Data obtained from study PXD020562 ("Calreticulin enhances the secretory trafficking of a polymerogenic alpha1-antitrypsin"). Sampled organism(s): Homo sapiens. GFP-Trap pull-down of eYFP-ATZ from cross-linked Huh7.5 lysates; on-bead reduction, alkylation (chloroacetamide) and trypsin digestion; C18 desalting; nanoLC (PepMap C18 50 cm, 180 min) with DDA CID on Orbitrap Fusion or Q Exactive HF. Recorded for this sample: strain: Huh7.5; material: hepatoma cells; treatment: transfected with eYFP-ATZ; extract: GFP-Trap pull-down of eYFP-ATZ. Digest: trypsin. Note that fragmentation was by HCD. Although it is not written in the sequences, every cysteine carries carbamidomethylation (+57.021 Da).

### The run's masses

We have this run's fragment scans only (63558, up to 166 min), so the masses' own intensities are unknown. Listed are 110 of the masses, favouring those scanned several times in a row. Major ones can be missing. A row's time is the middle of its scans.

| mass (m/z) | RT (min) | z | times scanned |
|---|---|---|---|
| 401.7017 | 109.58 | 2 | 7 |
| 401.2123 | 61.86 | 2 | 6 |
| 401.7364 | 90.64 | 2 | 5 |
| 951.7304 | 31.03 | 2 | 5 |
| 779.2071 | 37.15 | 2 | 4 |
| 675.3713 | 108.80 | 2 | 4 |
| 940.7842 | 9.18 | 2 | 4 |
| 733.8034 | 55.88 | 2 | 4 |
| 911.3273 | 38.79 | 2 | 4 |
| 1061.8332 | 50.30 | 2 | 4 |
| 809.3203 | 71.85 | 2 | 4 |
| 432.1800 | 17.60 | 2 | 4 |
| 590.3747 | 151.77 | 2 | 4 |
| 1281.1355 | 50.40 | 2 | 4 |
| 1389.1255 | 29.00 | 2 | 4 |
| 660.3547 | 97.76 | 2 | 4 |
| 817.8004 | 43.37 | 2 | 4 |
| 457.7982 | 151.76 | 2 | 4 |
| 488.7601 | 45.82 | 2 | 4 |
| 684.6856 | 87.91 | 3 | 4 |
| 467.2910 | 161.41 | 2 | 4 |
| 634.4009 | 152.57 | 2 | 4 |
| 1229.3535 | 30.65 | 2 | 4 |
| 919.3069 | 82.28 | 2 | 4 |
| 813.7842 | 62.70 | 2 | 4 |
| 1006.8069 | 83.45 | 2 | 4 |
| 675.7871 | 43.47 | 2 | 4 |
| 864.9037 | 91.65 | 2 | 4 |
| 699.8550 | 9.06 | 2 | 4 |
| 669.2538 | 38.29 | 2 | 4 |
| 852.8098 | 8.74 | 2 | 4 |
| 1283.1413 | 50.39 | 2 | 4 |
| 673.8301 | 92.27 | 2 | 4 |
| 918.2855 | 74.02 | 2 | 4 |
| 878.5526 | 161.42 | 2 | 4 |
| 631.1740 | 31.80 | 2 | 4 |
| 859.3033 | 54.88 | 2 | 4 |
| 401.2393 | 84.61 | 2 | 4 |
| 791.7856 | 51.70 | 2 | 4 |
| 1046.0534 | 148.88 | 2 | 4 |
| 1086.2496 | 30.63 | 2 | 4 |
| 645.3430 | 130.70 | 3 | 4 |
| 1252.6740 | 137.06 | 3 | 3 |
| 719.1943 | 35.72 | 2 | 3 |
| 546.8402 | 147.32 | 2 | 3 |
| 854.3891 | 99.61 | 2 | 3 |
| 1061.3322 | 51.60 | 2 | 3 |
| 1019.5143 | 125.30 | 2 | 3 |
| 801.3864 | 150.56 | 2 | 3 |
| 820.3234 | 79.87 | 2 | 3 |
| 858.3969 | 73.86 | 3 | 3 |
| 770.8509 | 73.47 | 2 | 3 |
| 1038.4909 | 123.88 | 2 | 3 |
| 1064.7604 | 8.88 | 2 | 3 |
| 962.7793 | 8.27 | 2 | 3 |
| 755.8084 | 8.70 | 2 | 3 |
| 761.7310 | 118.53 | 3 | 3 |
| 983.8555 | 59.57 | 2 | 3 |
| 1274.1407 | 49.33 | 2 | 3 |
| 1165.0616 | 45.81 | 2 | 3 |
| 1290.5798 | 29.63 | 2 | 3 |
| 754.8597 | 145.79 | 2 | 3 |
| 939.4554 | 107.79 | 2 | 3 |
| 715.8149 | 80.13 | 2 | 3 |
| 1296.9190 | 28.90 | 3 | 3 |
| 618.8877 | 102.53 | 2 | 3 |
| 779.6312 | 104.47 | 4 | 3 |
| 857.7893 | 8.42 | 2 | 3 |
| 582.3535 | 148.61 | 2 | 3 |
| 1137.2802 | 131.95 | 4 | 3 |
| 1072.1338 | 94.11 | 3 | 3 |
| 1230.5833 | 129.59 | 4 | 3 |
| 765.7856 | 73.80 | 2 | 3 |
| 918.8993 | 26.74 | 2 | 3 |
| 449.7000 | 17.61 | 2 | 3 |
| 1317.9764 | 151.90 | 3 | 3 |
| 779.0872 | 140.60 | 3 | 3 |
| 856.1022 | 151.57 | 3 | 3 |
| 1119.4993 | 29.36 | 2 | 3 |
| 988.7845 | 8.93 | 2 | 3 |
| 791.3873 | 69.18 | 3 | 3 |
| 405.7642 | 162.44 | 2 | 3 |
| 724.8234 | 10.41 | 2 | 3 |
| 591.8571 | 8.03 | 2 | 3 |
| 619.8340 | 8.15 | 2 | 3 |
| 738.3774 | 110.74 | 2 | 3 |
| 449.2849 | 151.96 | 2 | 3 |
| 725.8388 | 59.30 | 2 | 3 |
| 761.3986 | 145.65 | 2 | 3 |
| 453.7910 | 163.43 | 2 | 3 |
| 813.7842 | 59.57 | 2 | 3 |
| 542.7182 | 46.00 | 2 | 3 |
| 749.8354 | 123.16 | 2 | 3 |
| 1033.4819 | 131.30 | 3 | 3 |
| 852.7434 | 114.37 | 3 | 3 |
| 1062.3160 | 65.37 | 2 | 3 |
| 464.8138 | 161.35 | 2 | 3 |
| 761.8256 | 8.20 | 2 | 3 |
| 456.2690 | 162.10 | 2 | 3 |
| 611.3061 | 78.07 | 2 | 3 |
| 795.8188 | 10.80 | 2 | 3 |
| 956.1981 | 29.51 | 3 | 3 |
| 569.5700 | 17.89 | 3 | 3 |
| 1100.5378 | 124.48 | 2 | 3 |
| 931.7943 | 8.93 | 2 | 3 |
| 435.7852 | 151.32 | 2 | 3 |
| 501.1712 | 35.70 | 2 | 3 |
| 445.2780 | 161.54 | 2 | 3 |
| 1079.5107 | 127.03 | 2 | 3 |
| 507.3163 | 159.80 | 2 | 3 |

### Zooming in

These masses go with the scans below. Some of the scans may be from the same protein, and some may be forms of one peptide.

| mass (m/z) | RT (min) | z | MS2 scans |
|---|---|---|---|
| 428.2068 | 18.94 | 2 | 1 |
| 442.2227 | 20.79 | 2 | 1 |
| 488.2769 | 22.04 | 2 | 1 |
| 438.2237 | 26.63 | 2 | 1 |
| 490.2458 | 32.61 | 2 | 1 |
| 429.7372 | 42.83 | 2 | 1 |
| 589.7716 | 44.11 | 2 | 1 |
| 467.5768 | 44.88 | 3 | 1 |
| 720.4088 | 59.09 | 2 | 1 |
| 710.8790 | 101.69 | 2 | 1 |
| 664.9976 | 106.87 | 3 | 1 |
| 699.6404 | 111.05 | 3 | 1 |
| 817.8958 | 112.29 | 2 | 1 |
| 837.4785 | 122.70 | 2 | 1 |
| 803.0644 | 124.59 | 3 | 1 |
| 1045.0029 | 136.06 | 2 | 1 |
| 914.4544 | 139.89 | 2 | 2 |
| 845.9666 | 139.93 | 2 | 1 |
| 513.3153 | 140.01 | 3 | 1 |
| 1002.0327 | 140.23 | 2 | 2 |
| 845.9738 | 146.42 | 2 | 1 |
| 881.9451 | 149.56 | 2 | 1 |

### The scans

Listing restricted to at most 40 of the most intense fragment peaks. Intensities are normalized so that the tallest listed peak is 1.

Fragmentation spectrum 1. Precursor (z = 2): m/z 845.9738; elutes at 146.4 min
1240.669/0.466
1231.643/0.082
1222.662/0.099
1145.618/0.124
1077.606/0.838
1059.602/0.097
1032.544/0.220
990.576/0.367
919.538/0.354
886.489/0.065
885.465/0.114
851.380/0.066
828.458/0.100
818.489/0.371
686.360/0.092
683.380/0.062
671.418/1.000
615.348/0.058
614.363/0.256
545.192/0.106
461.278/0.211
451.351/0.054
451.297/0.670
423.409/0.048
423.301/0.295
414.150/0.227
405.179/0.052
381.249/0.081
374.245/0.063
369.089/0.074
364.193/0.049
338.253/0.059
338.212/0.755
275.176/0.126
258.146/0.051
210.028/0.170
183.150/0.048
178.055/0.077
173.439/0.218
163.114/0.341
Call: (pyro)-QILLYSATFPLSVQK
Match confidence: near certain, 99%
Protein: Probable ATP-dependent RNA helicase DDX6 (DDX6, P26196)
Ion assignments:
258.146: y2-NH3
275.176: y2
338.212: b3
364.193: LYS internal
374.245: y3
423.301: a4
451.297: b4
461.278: y4
614.363: b5
671.418: y6
683.380: b6-H2O
818.489: y7
919.538: y8
990.576: y9
1059.602: y10-H2O
1077.606: y10
1222.662: y11-H2O
1240.669: y11

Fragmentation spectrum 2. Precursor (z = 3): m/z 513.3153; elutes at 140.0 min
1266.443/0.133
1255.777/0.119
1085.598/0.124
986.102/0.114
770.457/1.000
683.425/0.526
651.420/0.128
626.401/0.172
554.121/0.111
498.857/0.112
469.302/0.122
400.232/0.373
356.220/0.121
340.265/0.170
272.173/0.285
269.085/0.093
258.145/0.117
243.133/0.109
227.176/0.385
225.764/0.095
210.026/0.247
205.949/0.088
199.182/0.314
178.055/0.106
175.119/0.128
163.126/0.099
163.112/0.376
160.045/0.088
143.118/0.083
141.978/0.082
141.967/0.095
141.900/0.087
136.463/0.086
Call: LLLLESVSGLLQPR
Match confidence: near certain, 99%
Protein: Proline-, glutamic acid- and leucine-rich protein 1 (PELP1, Q8IZL8)
Ion assignments:
175.119: y1
199.182: a2
227.176: b2
243.133: LE internal
258.145: SGL internal
272.173: y2
340.265: b3
356.220: LLE internal
400.232: y3
469.302: LLLE internal
626.401: y5
683.425: y6
770.457: y7
1085.598: y10

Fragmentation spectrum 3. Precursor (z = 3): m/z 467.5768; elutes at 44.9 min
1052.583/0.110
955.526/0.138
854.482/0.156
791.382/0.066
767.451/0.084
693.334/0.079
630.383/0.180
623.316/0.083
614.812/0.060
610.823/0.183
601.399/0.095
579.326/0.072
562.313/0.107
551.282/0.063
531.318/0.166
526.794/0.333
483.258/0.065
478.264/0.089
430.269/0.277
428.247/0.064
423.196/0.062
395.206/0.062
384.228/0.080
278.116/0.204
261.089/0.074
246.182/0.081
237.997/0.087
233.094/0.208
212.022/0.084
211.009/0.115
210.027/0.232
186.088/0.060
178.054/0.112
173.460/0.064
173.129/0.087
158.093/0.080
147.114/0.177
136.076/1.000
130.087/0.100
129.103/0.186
Call: YNAPTSHVTPSVK
Match confidence: near certain, 99%
Protein: C-Jun-amino-terminal kinase-interacting protein 4 (SPAG9, O60271)
Ion assignments:
129.103: y1-H2O
130.087: y1-NH3
136.076: imm. Y
147.114: y1
158.093: NA-CO internal
186.088: NA internal
246.182: y2
261.089: b2-NH3
278.116: b2
384.228: y7²⁺
430.269: y4
478.264: y9²⁺
526.794: y10²⁺
531.318: y5
562.313: y11²⁺
610.823: y12-NH3²⁺
623.316: PTSHVT internal
630.383: y6
767.451: y7
854.482: y8
955.526: y9
1052.583: y10

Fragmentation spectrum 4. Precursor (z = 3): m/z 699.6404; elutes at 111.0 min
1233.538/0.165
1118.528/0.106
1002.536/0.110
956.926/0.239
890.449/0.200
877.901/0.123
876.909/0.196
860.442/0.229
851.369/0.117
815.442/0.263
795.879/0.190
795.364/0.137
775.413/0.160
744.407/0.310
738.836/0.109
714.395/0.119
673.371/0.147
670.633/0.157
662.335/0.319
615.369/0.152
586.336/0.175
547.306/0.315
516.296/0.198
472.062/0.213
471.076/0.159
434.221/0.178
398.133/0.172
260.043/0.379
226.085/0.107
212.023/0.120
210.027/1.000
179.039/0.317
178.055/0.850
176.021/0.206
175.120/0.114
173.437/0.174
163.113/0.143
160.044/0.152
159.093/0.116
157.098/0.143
Call: unidentified

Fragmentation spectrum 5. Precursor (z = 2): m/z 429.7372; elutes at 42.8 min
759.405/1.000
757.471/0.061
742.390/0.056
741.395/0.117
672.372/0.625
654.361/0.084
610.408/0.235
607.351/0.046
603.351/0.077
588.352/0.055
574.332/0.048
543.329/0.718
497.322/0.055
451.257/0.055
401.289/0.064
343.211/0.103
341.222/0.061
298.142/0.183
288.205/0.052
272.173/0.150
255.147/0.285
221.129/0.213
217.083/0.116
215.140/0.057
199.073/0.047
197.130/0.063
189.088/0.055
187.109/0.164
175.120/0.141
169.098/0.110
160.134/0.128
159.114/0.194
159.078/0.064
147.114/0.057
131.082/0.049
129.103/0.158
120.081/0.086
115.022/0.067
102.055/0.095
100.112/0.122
Call: VSELSAPR
Match confidence: near certain, 99%
Protein: Mitochondrial carnitine/acylcarnitine carrier protein (SLC25A20, O43772)
Ion assignments:
102.055: imm. E
131.082: SA-CO internal
159.078: SA internal
159.114: a2
169.098: b2-H2O
175.120: y1
187.109: b2
189.088: SE-CO internal
199.073: SE-H2O internal
217.083: SE internal
255.147: y2-NH3
272.173: y2
298.142: b3-H2O
343.211: y3
543.329: y5
654.361: y6-H2O
672.372: y6
741.395: y7-H2O
759.405: y7

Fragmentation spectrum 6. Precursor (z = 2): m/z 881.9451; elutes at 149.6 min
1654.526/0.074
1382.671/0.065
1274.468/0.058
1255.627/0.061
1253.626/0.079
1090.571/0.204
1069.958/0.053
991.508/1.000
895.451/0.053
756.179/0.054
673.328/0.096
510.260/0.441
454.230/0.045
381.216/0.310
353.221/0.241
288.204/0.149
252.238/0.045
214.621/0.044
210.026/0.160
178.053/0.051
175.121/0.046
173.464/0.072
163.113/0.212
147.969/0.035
Call: IN(-nh3)GIEYVPFMNVDLR
Match confidence: long shot, 35%
Protein: Calpain-7 (CAPN7, Q9Y6W3), if the peptide is right
Ion assignments:
175.121: y1
288.204: y2
353.221: a4
381.216: b4
510.260: b5
673.328: b6
991.508: y8
1090.571: y9
1253.626: y10
1382.671: y11

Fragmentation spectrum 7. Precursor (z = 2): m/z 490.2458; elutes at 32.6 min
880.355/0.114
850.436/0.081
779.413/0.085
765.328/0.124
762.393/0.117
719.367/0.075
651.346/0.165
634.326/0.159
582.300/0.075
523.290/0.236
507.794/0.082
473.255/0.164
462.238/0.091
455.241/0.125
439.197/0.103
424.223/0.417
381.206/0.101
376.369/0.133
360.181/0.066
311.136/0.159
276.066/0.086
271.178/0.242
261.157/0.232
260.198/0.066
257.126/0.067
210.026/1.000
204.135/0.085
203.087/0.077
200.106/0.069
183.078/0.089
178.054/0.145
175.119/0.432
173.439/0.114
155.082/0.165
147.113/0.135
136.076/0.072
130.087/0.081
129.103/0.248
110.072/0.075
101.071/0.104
Call: EAQQVYGGK
Match confidence: near certain, 99%
Protein: Prostaglandin E synthase 2 (PTGES2, Q9H7Z7)
Ion assignments:
101.071: imm. Q
129.103: y1-H2O
130.087: y1-NH3
136.076: imm. Y
147.113: y1
183.078: b2-H2O
204.135: y2
261.157: y3
311.136: b3-H2O
424.223: y4
439.197: b4-H2O
523.290: y5
634.326: y6-NH3
651.346: y6
779.413: y7
850.436: y8

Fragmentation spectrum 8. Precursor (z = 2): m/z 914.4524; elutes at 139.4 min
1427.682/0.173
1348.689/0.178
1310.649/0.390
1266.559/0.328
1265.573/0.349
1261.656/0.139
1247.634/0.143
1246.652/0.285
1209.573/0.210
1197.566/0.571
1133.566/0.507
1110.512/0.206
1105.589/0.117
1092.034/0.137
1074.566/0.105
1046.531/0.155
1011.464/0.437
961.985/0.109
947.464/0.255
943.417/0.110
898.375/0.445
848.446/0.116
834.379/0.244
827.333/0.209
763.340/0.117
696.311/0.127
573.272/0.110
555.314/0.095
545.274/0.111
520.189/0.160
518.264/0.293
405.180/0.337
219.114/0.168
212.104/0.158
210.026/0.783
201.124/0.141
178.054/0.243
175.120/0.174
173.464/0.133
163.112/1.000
Call: FAADIISVLAMTM(ox)SGER
Match confidence: very likely, 95%
Lower-ranked matches: FAADIISVLAM(ox)TMSGER (long shot, 5%)
Too few site-determining ions to place the modification firmly.
Protein: 26S proteasome non-ATPase regulatory subunit 2 (PSMD2, Q13200)
Ion assignments (best match):
175.120: y1
219.114: b2
405.180: b4
518.264: b5
696.311: y6
763.340: y7-CH4SO
827.333: y7
834.379: y8-CH4SO
898.375: y8
947.464: y9-CH4SO
1011.464: y9
1046.531: y10-CH4SO
1133.566: y11-CH4SO
1197.566: y11
1246.652: y12-CH4SO
1310.649: y12

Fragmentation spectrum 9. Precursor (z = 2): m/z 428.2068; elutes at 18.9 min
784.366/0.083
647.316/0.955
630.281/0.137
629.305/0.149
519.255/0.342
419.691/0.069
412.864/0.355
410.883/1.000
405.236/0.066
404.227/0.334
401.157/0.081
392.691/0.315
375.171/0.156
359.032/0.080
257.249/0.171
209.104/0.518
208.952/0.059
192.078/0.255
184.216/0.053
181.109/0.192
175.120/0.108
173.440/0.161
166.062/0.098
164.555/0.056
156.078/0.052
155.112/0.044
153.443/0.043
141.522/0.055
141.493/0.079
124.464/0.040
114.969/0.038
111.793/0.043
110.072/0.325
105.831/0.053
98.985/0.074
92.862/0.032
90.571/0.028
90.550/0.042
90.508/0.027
Call: AHQDTQR
Match confidence: near certain, 99%
Protein: Catenin beta-1 (CTNNB1, P35222)
Ion assignments:
110.072: imm. H
175.120: y1
181.109: a2
209.104: b2
392.691: y6²⁺
404.227: y3
519.255: y4
629.305: y5-H2O
630.281: y5-NH3
647.316: y5

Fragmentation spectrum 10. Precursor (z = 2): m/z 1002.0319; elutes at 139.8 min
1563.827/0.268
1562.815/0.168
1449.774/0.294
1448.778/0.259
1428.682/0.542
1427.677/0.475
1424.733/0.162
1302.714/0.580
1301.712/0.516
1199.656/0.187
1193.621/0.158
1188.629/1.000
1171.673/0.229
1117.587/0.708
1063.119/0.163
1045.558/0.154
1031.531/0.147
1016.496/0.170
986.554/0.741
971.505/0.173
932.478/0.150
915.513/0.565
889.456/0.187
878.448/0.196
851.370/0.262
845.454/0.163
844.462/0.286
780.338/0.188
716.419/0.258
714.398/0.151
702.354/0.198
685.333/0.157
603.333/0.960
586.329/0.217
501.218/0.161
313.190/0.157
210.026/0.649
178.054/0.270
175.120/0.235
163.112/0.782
Call: ALQQNFLAMAAQLPMSIR
Match confidence: near certain, 99%
Protein: AT-rich interactive domain-containing protein 3A (ARID3A, Q99856)
Ion assignments:
175.120: y1
313.190: b3
603.333: y5
685.333: b6-NH3
702.354: b6
716.419: y6
844.462: y7
915.513: y8
986.554: y9
1117.587: y10
1188.629: y11
1301.712: y12
1302.714: y12 13C
1448.778: y13
1449.774: y13 13C
1562.815: y14
1563.827: y14 13C

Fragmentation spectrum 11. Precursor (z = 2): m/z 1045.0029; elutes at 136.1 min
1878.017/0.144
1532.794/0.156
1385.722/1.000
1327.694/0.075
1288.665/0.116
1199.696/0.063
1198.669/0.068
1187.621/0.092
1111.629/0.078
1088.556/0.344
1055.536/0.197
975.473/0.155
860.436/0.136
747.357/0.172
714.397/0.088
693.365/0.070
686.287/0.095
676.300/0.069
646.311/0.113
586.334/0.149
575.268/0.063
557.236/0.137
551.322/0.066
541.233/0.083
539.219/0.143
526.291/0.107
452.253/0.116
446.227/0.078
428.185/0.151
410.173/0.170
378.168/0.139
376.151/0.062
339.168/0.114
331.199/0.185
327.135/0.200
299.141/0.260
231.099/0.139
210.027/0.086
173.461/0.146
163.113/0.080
Call: YYTEFPTVLDITAEDPSK
Match confidence: near certain, 99%
Protein: Histone acetyltransferase type B catalytic subunit (HAT1, O14929)
Ion assignments:
231.099: TE internal
299.141: a2
327.135: b2
331.199: y3
378.168: TEF internal
410.173: b3-H2O
428.185: b3
446.227: y4
526.291: PTVLD internal
539.219: b4-H2O
541.233: YTEF internal
575.268: y5
646.311: y6
686.287: b5-H2O
693.365: y13²⁺
747.357: y7
860.436: y8
975.473: y9
1088.556: y10
1187.621: y11
1288.665: y12
1385.722: y13
1532.794: y14

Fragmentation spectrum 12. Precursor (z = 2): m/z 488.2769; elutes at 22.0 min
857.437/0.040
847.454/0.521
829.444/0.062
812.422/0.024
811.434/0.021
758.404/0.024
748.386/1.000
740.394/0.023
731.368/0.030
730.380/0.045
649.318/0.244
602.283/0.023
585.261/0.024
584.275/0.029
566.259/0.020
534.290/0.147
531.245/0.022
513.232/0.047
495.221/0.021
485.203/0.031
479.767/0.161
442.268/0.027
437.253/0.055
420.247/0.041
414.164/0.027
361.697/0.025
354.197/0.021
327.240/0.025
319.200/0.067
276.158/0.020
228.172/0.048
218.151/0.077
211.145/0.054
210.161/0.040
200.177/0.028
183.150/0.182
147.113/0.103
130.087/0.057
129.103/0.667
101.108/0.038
Call: KVVDNTTAK
Match confidence: near certain, 99%
Protein: Ras-related protein Rab-1B (RAB1B, Q9H0U4) (or a close relative)
Ion assignments:
101.108: a1
129.103: y1-H2O
130.087: y1-NH3
147.113: y1
200.177: a2
210.161: b2-H2O
211.145: b2-NH3
218.151: y2
228.172: b2
319.200: y3
327.240: b3
420.247: y4
442.268: b4
479.767: p-NH3²⁺
534.290: y5
649.318: y6
730.380: y7-H2O
740.394: b7-H2O
748.386: y7
758.404: b7
811.434: b8-H2O
812.422: b8-NH3
829.444: b8
847.454: y8

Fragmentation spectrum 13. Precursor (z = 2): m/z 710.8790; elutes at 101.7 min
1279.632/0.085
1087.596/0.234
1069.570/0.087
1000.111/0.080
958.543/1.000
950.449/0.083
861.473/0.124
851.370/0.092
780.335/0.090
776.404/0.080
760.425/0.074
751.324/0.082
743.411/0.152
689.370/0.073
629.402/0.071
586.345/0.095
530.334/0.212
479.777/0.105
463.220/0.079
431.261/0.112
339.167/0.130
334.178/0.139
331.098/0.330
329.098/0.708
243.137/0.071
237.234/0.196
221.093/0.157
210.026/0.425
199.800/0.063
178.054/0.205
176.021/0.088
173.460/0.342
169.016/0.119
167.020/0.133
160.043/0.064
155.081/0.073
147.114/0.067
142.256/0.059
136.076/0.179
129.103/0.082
Call: YGIEPTMVVQGVK
Match confidence: near certain, 99%
Protein: Ubiquitin-like modifier-activating enzyme 6 (UBA6, A0AVT1)
Ion assignments:
129.103: y1-H2O
136.076: imm. Y
147.114: y1
221.093: b2
243.137: IE internal
334.178: b3
431.261: y4
463.220: b4
479.777: y9²⁺
530.334: y5
629.402: y6
743.411: y7-NH3
958.543: y9
1069.570: y10-H2O
1087.596: y10

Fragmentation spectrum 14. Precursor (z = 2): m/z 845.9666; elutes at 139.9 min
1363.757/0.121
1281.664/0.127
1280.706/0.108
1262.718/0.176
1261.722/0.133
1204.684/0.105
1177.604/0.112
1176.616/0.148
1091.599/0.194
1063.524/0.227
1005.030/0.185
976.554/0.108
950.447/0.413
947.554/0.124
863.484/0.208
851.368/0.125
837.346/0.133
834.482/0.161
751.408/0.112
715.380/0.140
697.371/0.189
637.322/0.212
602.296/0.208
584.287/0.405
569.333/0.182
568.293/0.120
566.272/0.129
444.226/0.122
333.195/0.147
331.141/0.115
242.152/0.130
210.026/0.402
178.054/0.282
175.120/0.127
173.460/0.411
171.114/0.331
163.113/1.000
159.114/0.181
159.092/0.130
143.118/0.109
Call: VAASTGIDLLLLDDFK
Match confidence: near certain, 99%
Protein: Calcium uniporter protein, mitochondrial (MCU, Q8NE86)
Ion assignments:
143.118: a2
171.114: b2
242.152: b3
637.322: y5
863.484: y7
1091.599: y9
1204.684: y10
1261.722: y11
1262.718: y11 13C

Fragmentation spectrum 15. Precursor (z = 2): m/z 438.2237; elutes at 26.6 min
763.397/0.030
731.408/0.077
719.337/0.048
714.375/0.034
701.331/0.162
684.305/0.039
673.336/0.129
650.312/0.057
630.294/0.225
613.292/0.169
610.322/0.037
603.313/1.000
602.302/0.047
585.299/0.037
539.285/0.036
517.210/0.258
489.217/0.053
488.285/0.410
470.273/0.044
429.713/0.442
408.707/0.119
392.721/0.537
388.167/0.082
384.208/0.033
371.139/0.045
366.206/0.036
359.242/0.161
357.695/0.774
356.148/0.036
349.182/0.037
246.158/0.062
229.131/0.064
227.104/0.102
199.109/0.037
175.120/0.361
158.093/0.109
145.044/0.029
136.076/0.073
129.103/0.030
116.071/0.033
Call: QCVELAR
Match confidence: very likely, 90%
Protein: Ubiquitin-like modifier-activating enzyme 6 (UBA6, A0AVT1)
Ion assignments:
158.093: y1-NH3
175.120: y1
229.131: y2-NH3
246.158: y2
359.242: y3
371.139: b3-NH3
388.167: b3
429.713: p-NH3²⁺
470.273: y4-H2O
488.285: y4
489.217: a4
517.210: b4
602.302: a5
630.294: b5
673.336: a6
684.305: b6-NH3
701.331: b6

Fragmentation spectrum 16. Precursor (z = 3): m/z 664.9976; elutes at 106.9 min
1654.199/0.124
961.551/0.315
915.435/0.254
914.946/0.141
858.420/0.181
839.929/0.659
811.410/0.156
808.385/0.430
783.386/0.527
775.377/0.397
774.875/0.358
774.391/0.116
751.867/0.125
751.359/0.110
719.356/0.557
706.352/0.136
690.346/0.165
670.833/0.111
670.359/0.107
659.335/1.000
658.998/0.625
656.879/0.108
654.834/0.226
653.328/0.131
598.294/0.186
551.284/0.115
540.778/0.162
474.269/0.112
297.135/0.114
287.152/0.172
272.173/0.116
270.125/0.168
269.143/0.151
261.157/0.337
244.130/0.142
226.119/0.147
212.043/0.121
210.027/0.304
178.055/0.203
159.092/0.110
Call: QWLQEIDRYASENVNK
Match confidence: near certain, 99%
Protein: Ras-related protein Rab-1B (RAB1B, Q9H0U4) (or a close relative)
Ion assignments:
159.092: imm. W
244.130: y2-NH3
261.157: y2
287.152: a2
297.135: b2-H2O
474.269: y4
540.778: y9²⁺
598.294: y10²⁺
654.834: y11²⁺
658.998: p-H2O³⁺
659.335: p-H2O³⁺ 13C
690.346: y6
719.356: y12²⁺
751.359: b12-H2O²⁺
751.867: b12-H2O²⁺ 13C
774.875: y13-NH3²⁺
775.377: y13-NH3²⁺ 13C
783.386: y13²⁺
808.385: b13-H2O²⁺
839.929: y14²⁺
914.946: b15-H2O²⁺
915.435: b15-NH3²⁺

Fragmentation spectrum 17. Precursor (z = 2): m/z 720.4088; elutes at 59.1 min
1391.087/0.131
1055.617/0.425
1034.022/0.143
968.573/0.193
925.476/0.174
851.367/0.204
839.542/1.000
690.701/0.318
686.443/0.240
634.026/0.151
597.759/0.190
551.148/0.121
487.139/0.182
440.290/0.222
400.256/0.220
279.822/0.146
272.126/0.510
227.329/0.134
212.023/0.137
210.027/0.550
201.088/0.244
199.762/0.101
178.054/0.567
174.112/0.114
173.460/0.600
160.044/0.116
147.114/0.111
Call: AEALSEPLTKPVGK
Match confidence: near certain, 99%
Protein: Calpain-7 (CAPN7, Q9Y6W3)
Ion assignments:
147.114: y1
201.088: b2
272.126: b3
400.256: y4
440.290: PLTK internal
839.542: y8
968.573: y9
1055.617: y10

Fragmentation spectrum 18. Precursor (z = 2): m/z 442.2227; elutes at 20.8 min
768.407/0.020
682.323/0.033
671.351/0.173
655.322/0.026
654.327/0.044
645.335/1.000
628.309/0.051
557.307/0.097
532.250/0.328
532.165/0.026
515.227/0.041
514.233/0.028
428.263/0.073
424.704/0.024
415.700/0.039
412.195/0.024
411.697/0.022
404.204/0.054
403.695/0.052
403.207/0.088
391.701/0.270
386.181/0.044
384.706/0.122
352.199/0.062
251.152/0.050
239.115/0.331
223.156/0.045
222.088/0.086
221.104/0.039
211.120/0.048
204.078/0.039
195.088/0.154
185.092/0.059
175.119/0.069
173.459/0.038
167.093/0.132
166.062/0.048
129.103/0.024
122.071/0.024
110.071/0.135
Call: THLENNR
Match confidence: near certain, 99%
Protein: 26S proteasome non-ATPase regulatory subunit 2 (PSMD2, Q13200)
Ion assignments:
110.071: imm. H
175.119: y1
211.120: a2
221.104: b2-H2O
223.156: HL-CO internal
239.115: b2
251.152: HL internal
352.199: b3
386.181: y3-NH3
391.701: y6²⁺
403.207: y3
515.227: y4-NH3
532.250: y4
628.309: y5-NH3
645.335: y5

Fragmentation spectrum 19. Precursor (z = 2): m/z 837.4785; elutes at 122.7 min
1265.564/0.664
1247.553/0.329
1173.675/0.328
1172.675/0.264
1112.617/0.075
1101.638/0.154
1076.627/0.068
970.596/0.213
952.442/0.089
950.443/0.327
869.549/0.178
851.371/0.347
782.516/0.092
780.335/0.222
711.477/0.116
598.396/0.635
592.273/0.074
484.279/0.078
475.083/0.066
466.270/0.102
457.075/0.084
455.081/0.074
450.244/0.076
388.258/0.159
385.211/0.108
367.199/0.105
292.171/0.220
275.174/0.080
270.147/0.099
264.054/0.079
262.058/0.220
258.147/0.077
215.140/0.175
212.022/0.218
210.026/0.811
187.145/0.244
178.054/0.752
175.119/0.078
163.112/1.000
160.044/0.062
Call: TITSVAMTSALPIIQK
Match confidence: near certain, 99%
Protein: Perilipin-2 (PLIN2, Q99541)
Ion assignments:
187.145: a2
215.140: b2
258.147: y2-NH3
275.174: y2
385.211: b4-H2O
388.258: y3
484.279: b5-H2O
598.396: y5
711.477: y6
782.516: y7
869.549: y8
970.596: y9
1101.638: y10
1172.675: y11
1173.675: y11 13C

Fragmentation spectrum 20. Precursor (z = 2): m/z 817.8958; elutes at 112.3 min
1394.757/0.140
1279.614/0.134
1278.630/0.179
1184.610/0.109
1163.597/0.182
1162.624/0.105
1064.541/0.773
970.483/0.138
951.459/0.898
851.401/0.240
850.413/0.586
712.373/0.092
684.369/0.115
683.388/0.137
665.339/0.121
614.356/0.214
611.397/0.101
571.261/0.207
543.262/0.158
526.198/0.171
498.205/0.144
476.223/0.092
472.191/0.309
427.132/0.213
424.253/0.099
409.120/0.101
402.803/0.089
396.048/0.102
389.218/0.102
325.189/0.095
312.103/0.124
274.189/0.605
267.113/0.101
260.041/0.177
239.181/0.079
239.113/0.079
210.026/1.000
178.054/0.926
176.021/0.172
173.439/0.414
Call: CK(cr)DVLTGQEFDVR
Match confidence: very likely, 90%
Protein: Glycerol-3-phosphate dehydrogenase, mitochondrial (GPD2, P43304)
Ion assignments:
274.189: y2
389.218: y3
472.191: b3
476.223: y8²⁺
543.262: a4
571.261: b4
665.339: y5
850.413: y7
951.459: y8
970.483: b8
1064.541: y9
1163.597: y10
1278.630: y11

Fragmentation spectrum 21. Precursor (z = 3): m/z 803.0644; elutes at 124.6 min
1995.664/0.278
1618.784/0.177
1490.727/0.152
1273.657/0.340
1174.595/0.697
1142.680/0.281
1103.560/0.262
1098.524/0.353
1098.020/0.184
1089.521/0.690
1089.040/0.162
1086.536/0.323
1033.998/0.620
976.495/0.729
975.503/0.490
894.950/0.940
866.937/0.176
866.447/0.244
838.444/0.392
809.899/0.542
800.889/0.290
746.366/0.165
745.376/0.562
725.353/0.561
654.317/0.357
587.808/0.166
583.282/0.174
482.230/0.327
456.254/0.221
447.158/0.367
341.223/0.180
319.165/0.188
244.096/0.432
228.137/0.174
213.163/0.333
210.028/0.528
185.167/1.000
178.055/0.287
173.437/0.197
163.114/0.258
Call: LVQDYGLESEVAQHLAATYGDK
Match confidence: near certain, 99%
Protein: Glycerol-3-phosphate dehydrogenase, mitochondrial (GPD2, P43304)
Ion assignments:
185.167: a2
213.163: b2
228.137: VQ internal
244.096: QD internal
319.165: y3
341.223: b3
456.254: b4
482.230: y4
583.282: y5
587.808: y11²⁺
654.317: y6
725.353: y7
745.376: y14²⁺
800.889: y15-H2O²⁺
809.899: y15²⁺
838.444: y8
866.447: y16²⁺
894.950: y17²⁺
975.503: y9
976.495: y18²⁺
1033.998: y19²⁺
1086.536: y10-NH3
1089.040: y20-H2O²⁺
1089.521: y20-NH3²⁺
1098.020: y20²⁺
1098.524: y20²⁺ 13C
1103.560: y10
1174.595: y11
1273.657: y12
1618.784: y15

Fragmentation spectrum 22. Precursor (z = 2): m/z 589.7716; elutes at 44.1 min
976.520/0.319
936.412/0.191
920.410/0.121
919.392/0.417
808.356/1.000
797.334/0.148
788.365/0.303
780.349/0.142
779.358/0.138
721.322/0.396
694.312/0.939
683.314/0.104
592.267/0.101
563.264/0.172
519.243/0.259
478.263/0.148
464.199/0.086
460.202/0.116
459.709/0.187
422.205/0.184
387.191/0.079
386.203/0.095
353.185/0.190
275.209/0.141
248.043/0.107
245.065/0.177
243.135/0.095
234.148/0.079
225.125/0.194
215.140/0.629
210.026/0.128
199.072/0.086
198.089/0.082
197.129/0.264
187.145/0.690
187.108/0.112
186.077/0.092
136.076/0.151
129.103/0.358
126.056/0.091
Call: ELQSMADQEK
Match confidence: very likely, 90%
Protein: Pyrroline-5-carboxylate reductase 2 (PYCR2, Q96C36)
Ion assignments:
129.103: y1-H2O
215.140: a2
225.125: b2-H2O
243.135: b2
353.185: b3-H2O
386.203: y3-H2O
387.191: y3-NH3
459.709: y8-H2O²⁺
519.243: y4
721.322: y6
808.356: y7
919.392: y8-NH3
936.412: y8

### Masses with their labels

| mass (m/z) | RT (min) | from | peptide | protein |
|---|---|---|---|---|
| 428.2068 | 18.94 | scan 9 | AHQDTQR | CTNNB1 |
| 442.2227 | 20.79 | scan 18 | THLENNR | PSMD2 |
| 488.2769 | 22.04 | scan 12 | KVVDNTTAK | RAB1B (or a close relative) |
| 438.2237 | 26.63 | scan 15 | QCVELAR | UBA6 |
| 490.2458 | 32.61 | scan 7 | EAQQVYGGK | PTGES2 |
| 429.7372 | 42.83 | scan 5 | VSELSAPR | SLC25A20 |
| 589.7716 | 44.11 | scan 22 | ELQSMADQEK | PYCR2 |
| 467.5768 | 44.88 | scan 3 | YNAPTSHVTPSVK | SPAG9 |
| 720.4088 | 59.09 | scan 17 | AEALSEPLTKPVGK | CAPN7 |
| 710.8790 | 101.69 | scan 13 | YGIEPTMVVQGVK | UBA6 |
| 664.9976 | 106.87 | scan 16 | QWLQEIDRYASENVNK | RAB1B (or a close relative) |
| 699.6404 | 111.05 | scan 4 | no label | - |
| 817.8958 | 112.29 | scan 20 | CK(cr)DVLTGQEFDVR | GPD2 |
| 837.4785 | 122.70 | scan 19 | TITSVAMTSALPIIQK | PLIN2 |
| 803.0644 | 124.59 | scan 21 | LVQDYGLESEVAQHLAATYGDK | GPD2 |
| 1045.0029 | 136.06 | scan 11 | YYTEFPTVLDITAEDPSK | HAT1 |
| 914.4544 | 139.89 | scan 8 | FAADIISVLAMTM(ox)SGER (site uncertain) | PSMD2 |
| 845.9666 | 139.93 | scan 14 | VAASTGIDLLLLDDFK | MCU |
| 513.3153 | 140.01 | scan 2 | LLLLESVSGLLQPR | PELP1 |
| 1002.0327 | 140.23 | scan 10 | ALQQNFLAMAAQLPMSIR | ARID3A |
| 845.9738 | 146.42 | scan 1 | (pyro)-QILLYSATFPLSVQK | DDX6 |
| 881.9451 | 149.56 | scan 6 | IN(-nh3)GIEYVPFMNVDLR (only a guess) | CAPN7, if the peptide is right |

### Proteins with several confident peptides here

- Scans 8 and 18: 2 peptides of 26S proteasome non-ATPase regulatory subunit 2 (PSMD2, Q13200). These scans cover residues 121-137 and 351-357 of its 908 residues.
- Scans 12 and 16: 2 peptides of Ras-related protein Rab-1B (RAB1B, Q9H0U4). These scans cover residues 101-116 and 129-137 of its 201 residues. Each could also come from a close relative.
- Scans 13 and 15: 2 peptides of Ubiquitin-like modifier-activating enzyme 6 (UBA6, A0AVT1). These scans cover residues 698-704 and 979-991 of its 1052 residues.
- Scans 20 and 21: 2 peptides of Glycerol-3-phosphate dehydrogenase, mitochondrial (GPD2, P43304). These scans cover residues 270-282 and 483-504 of its 727 residues.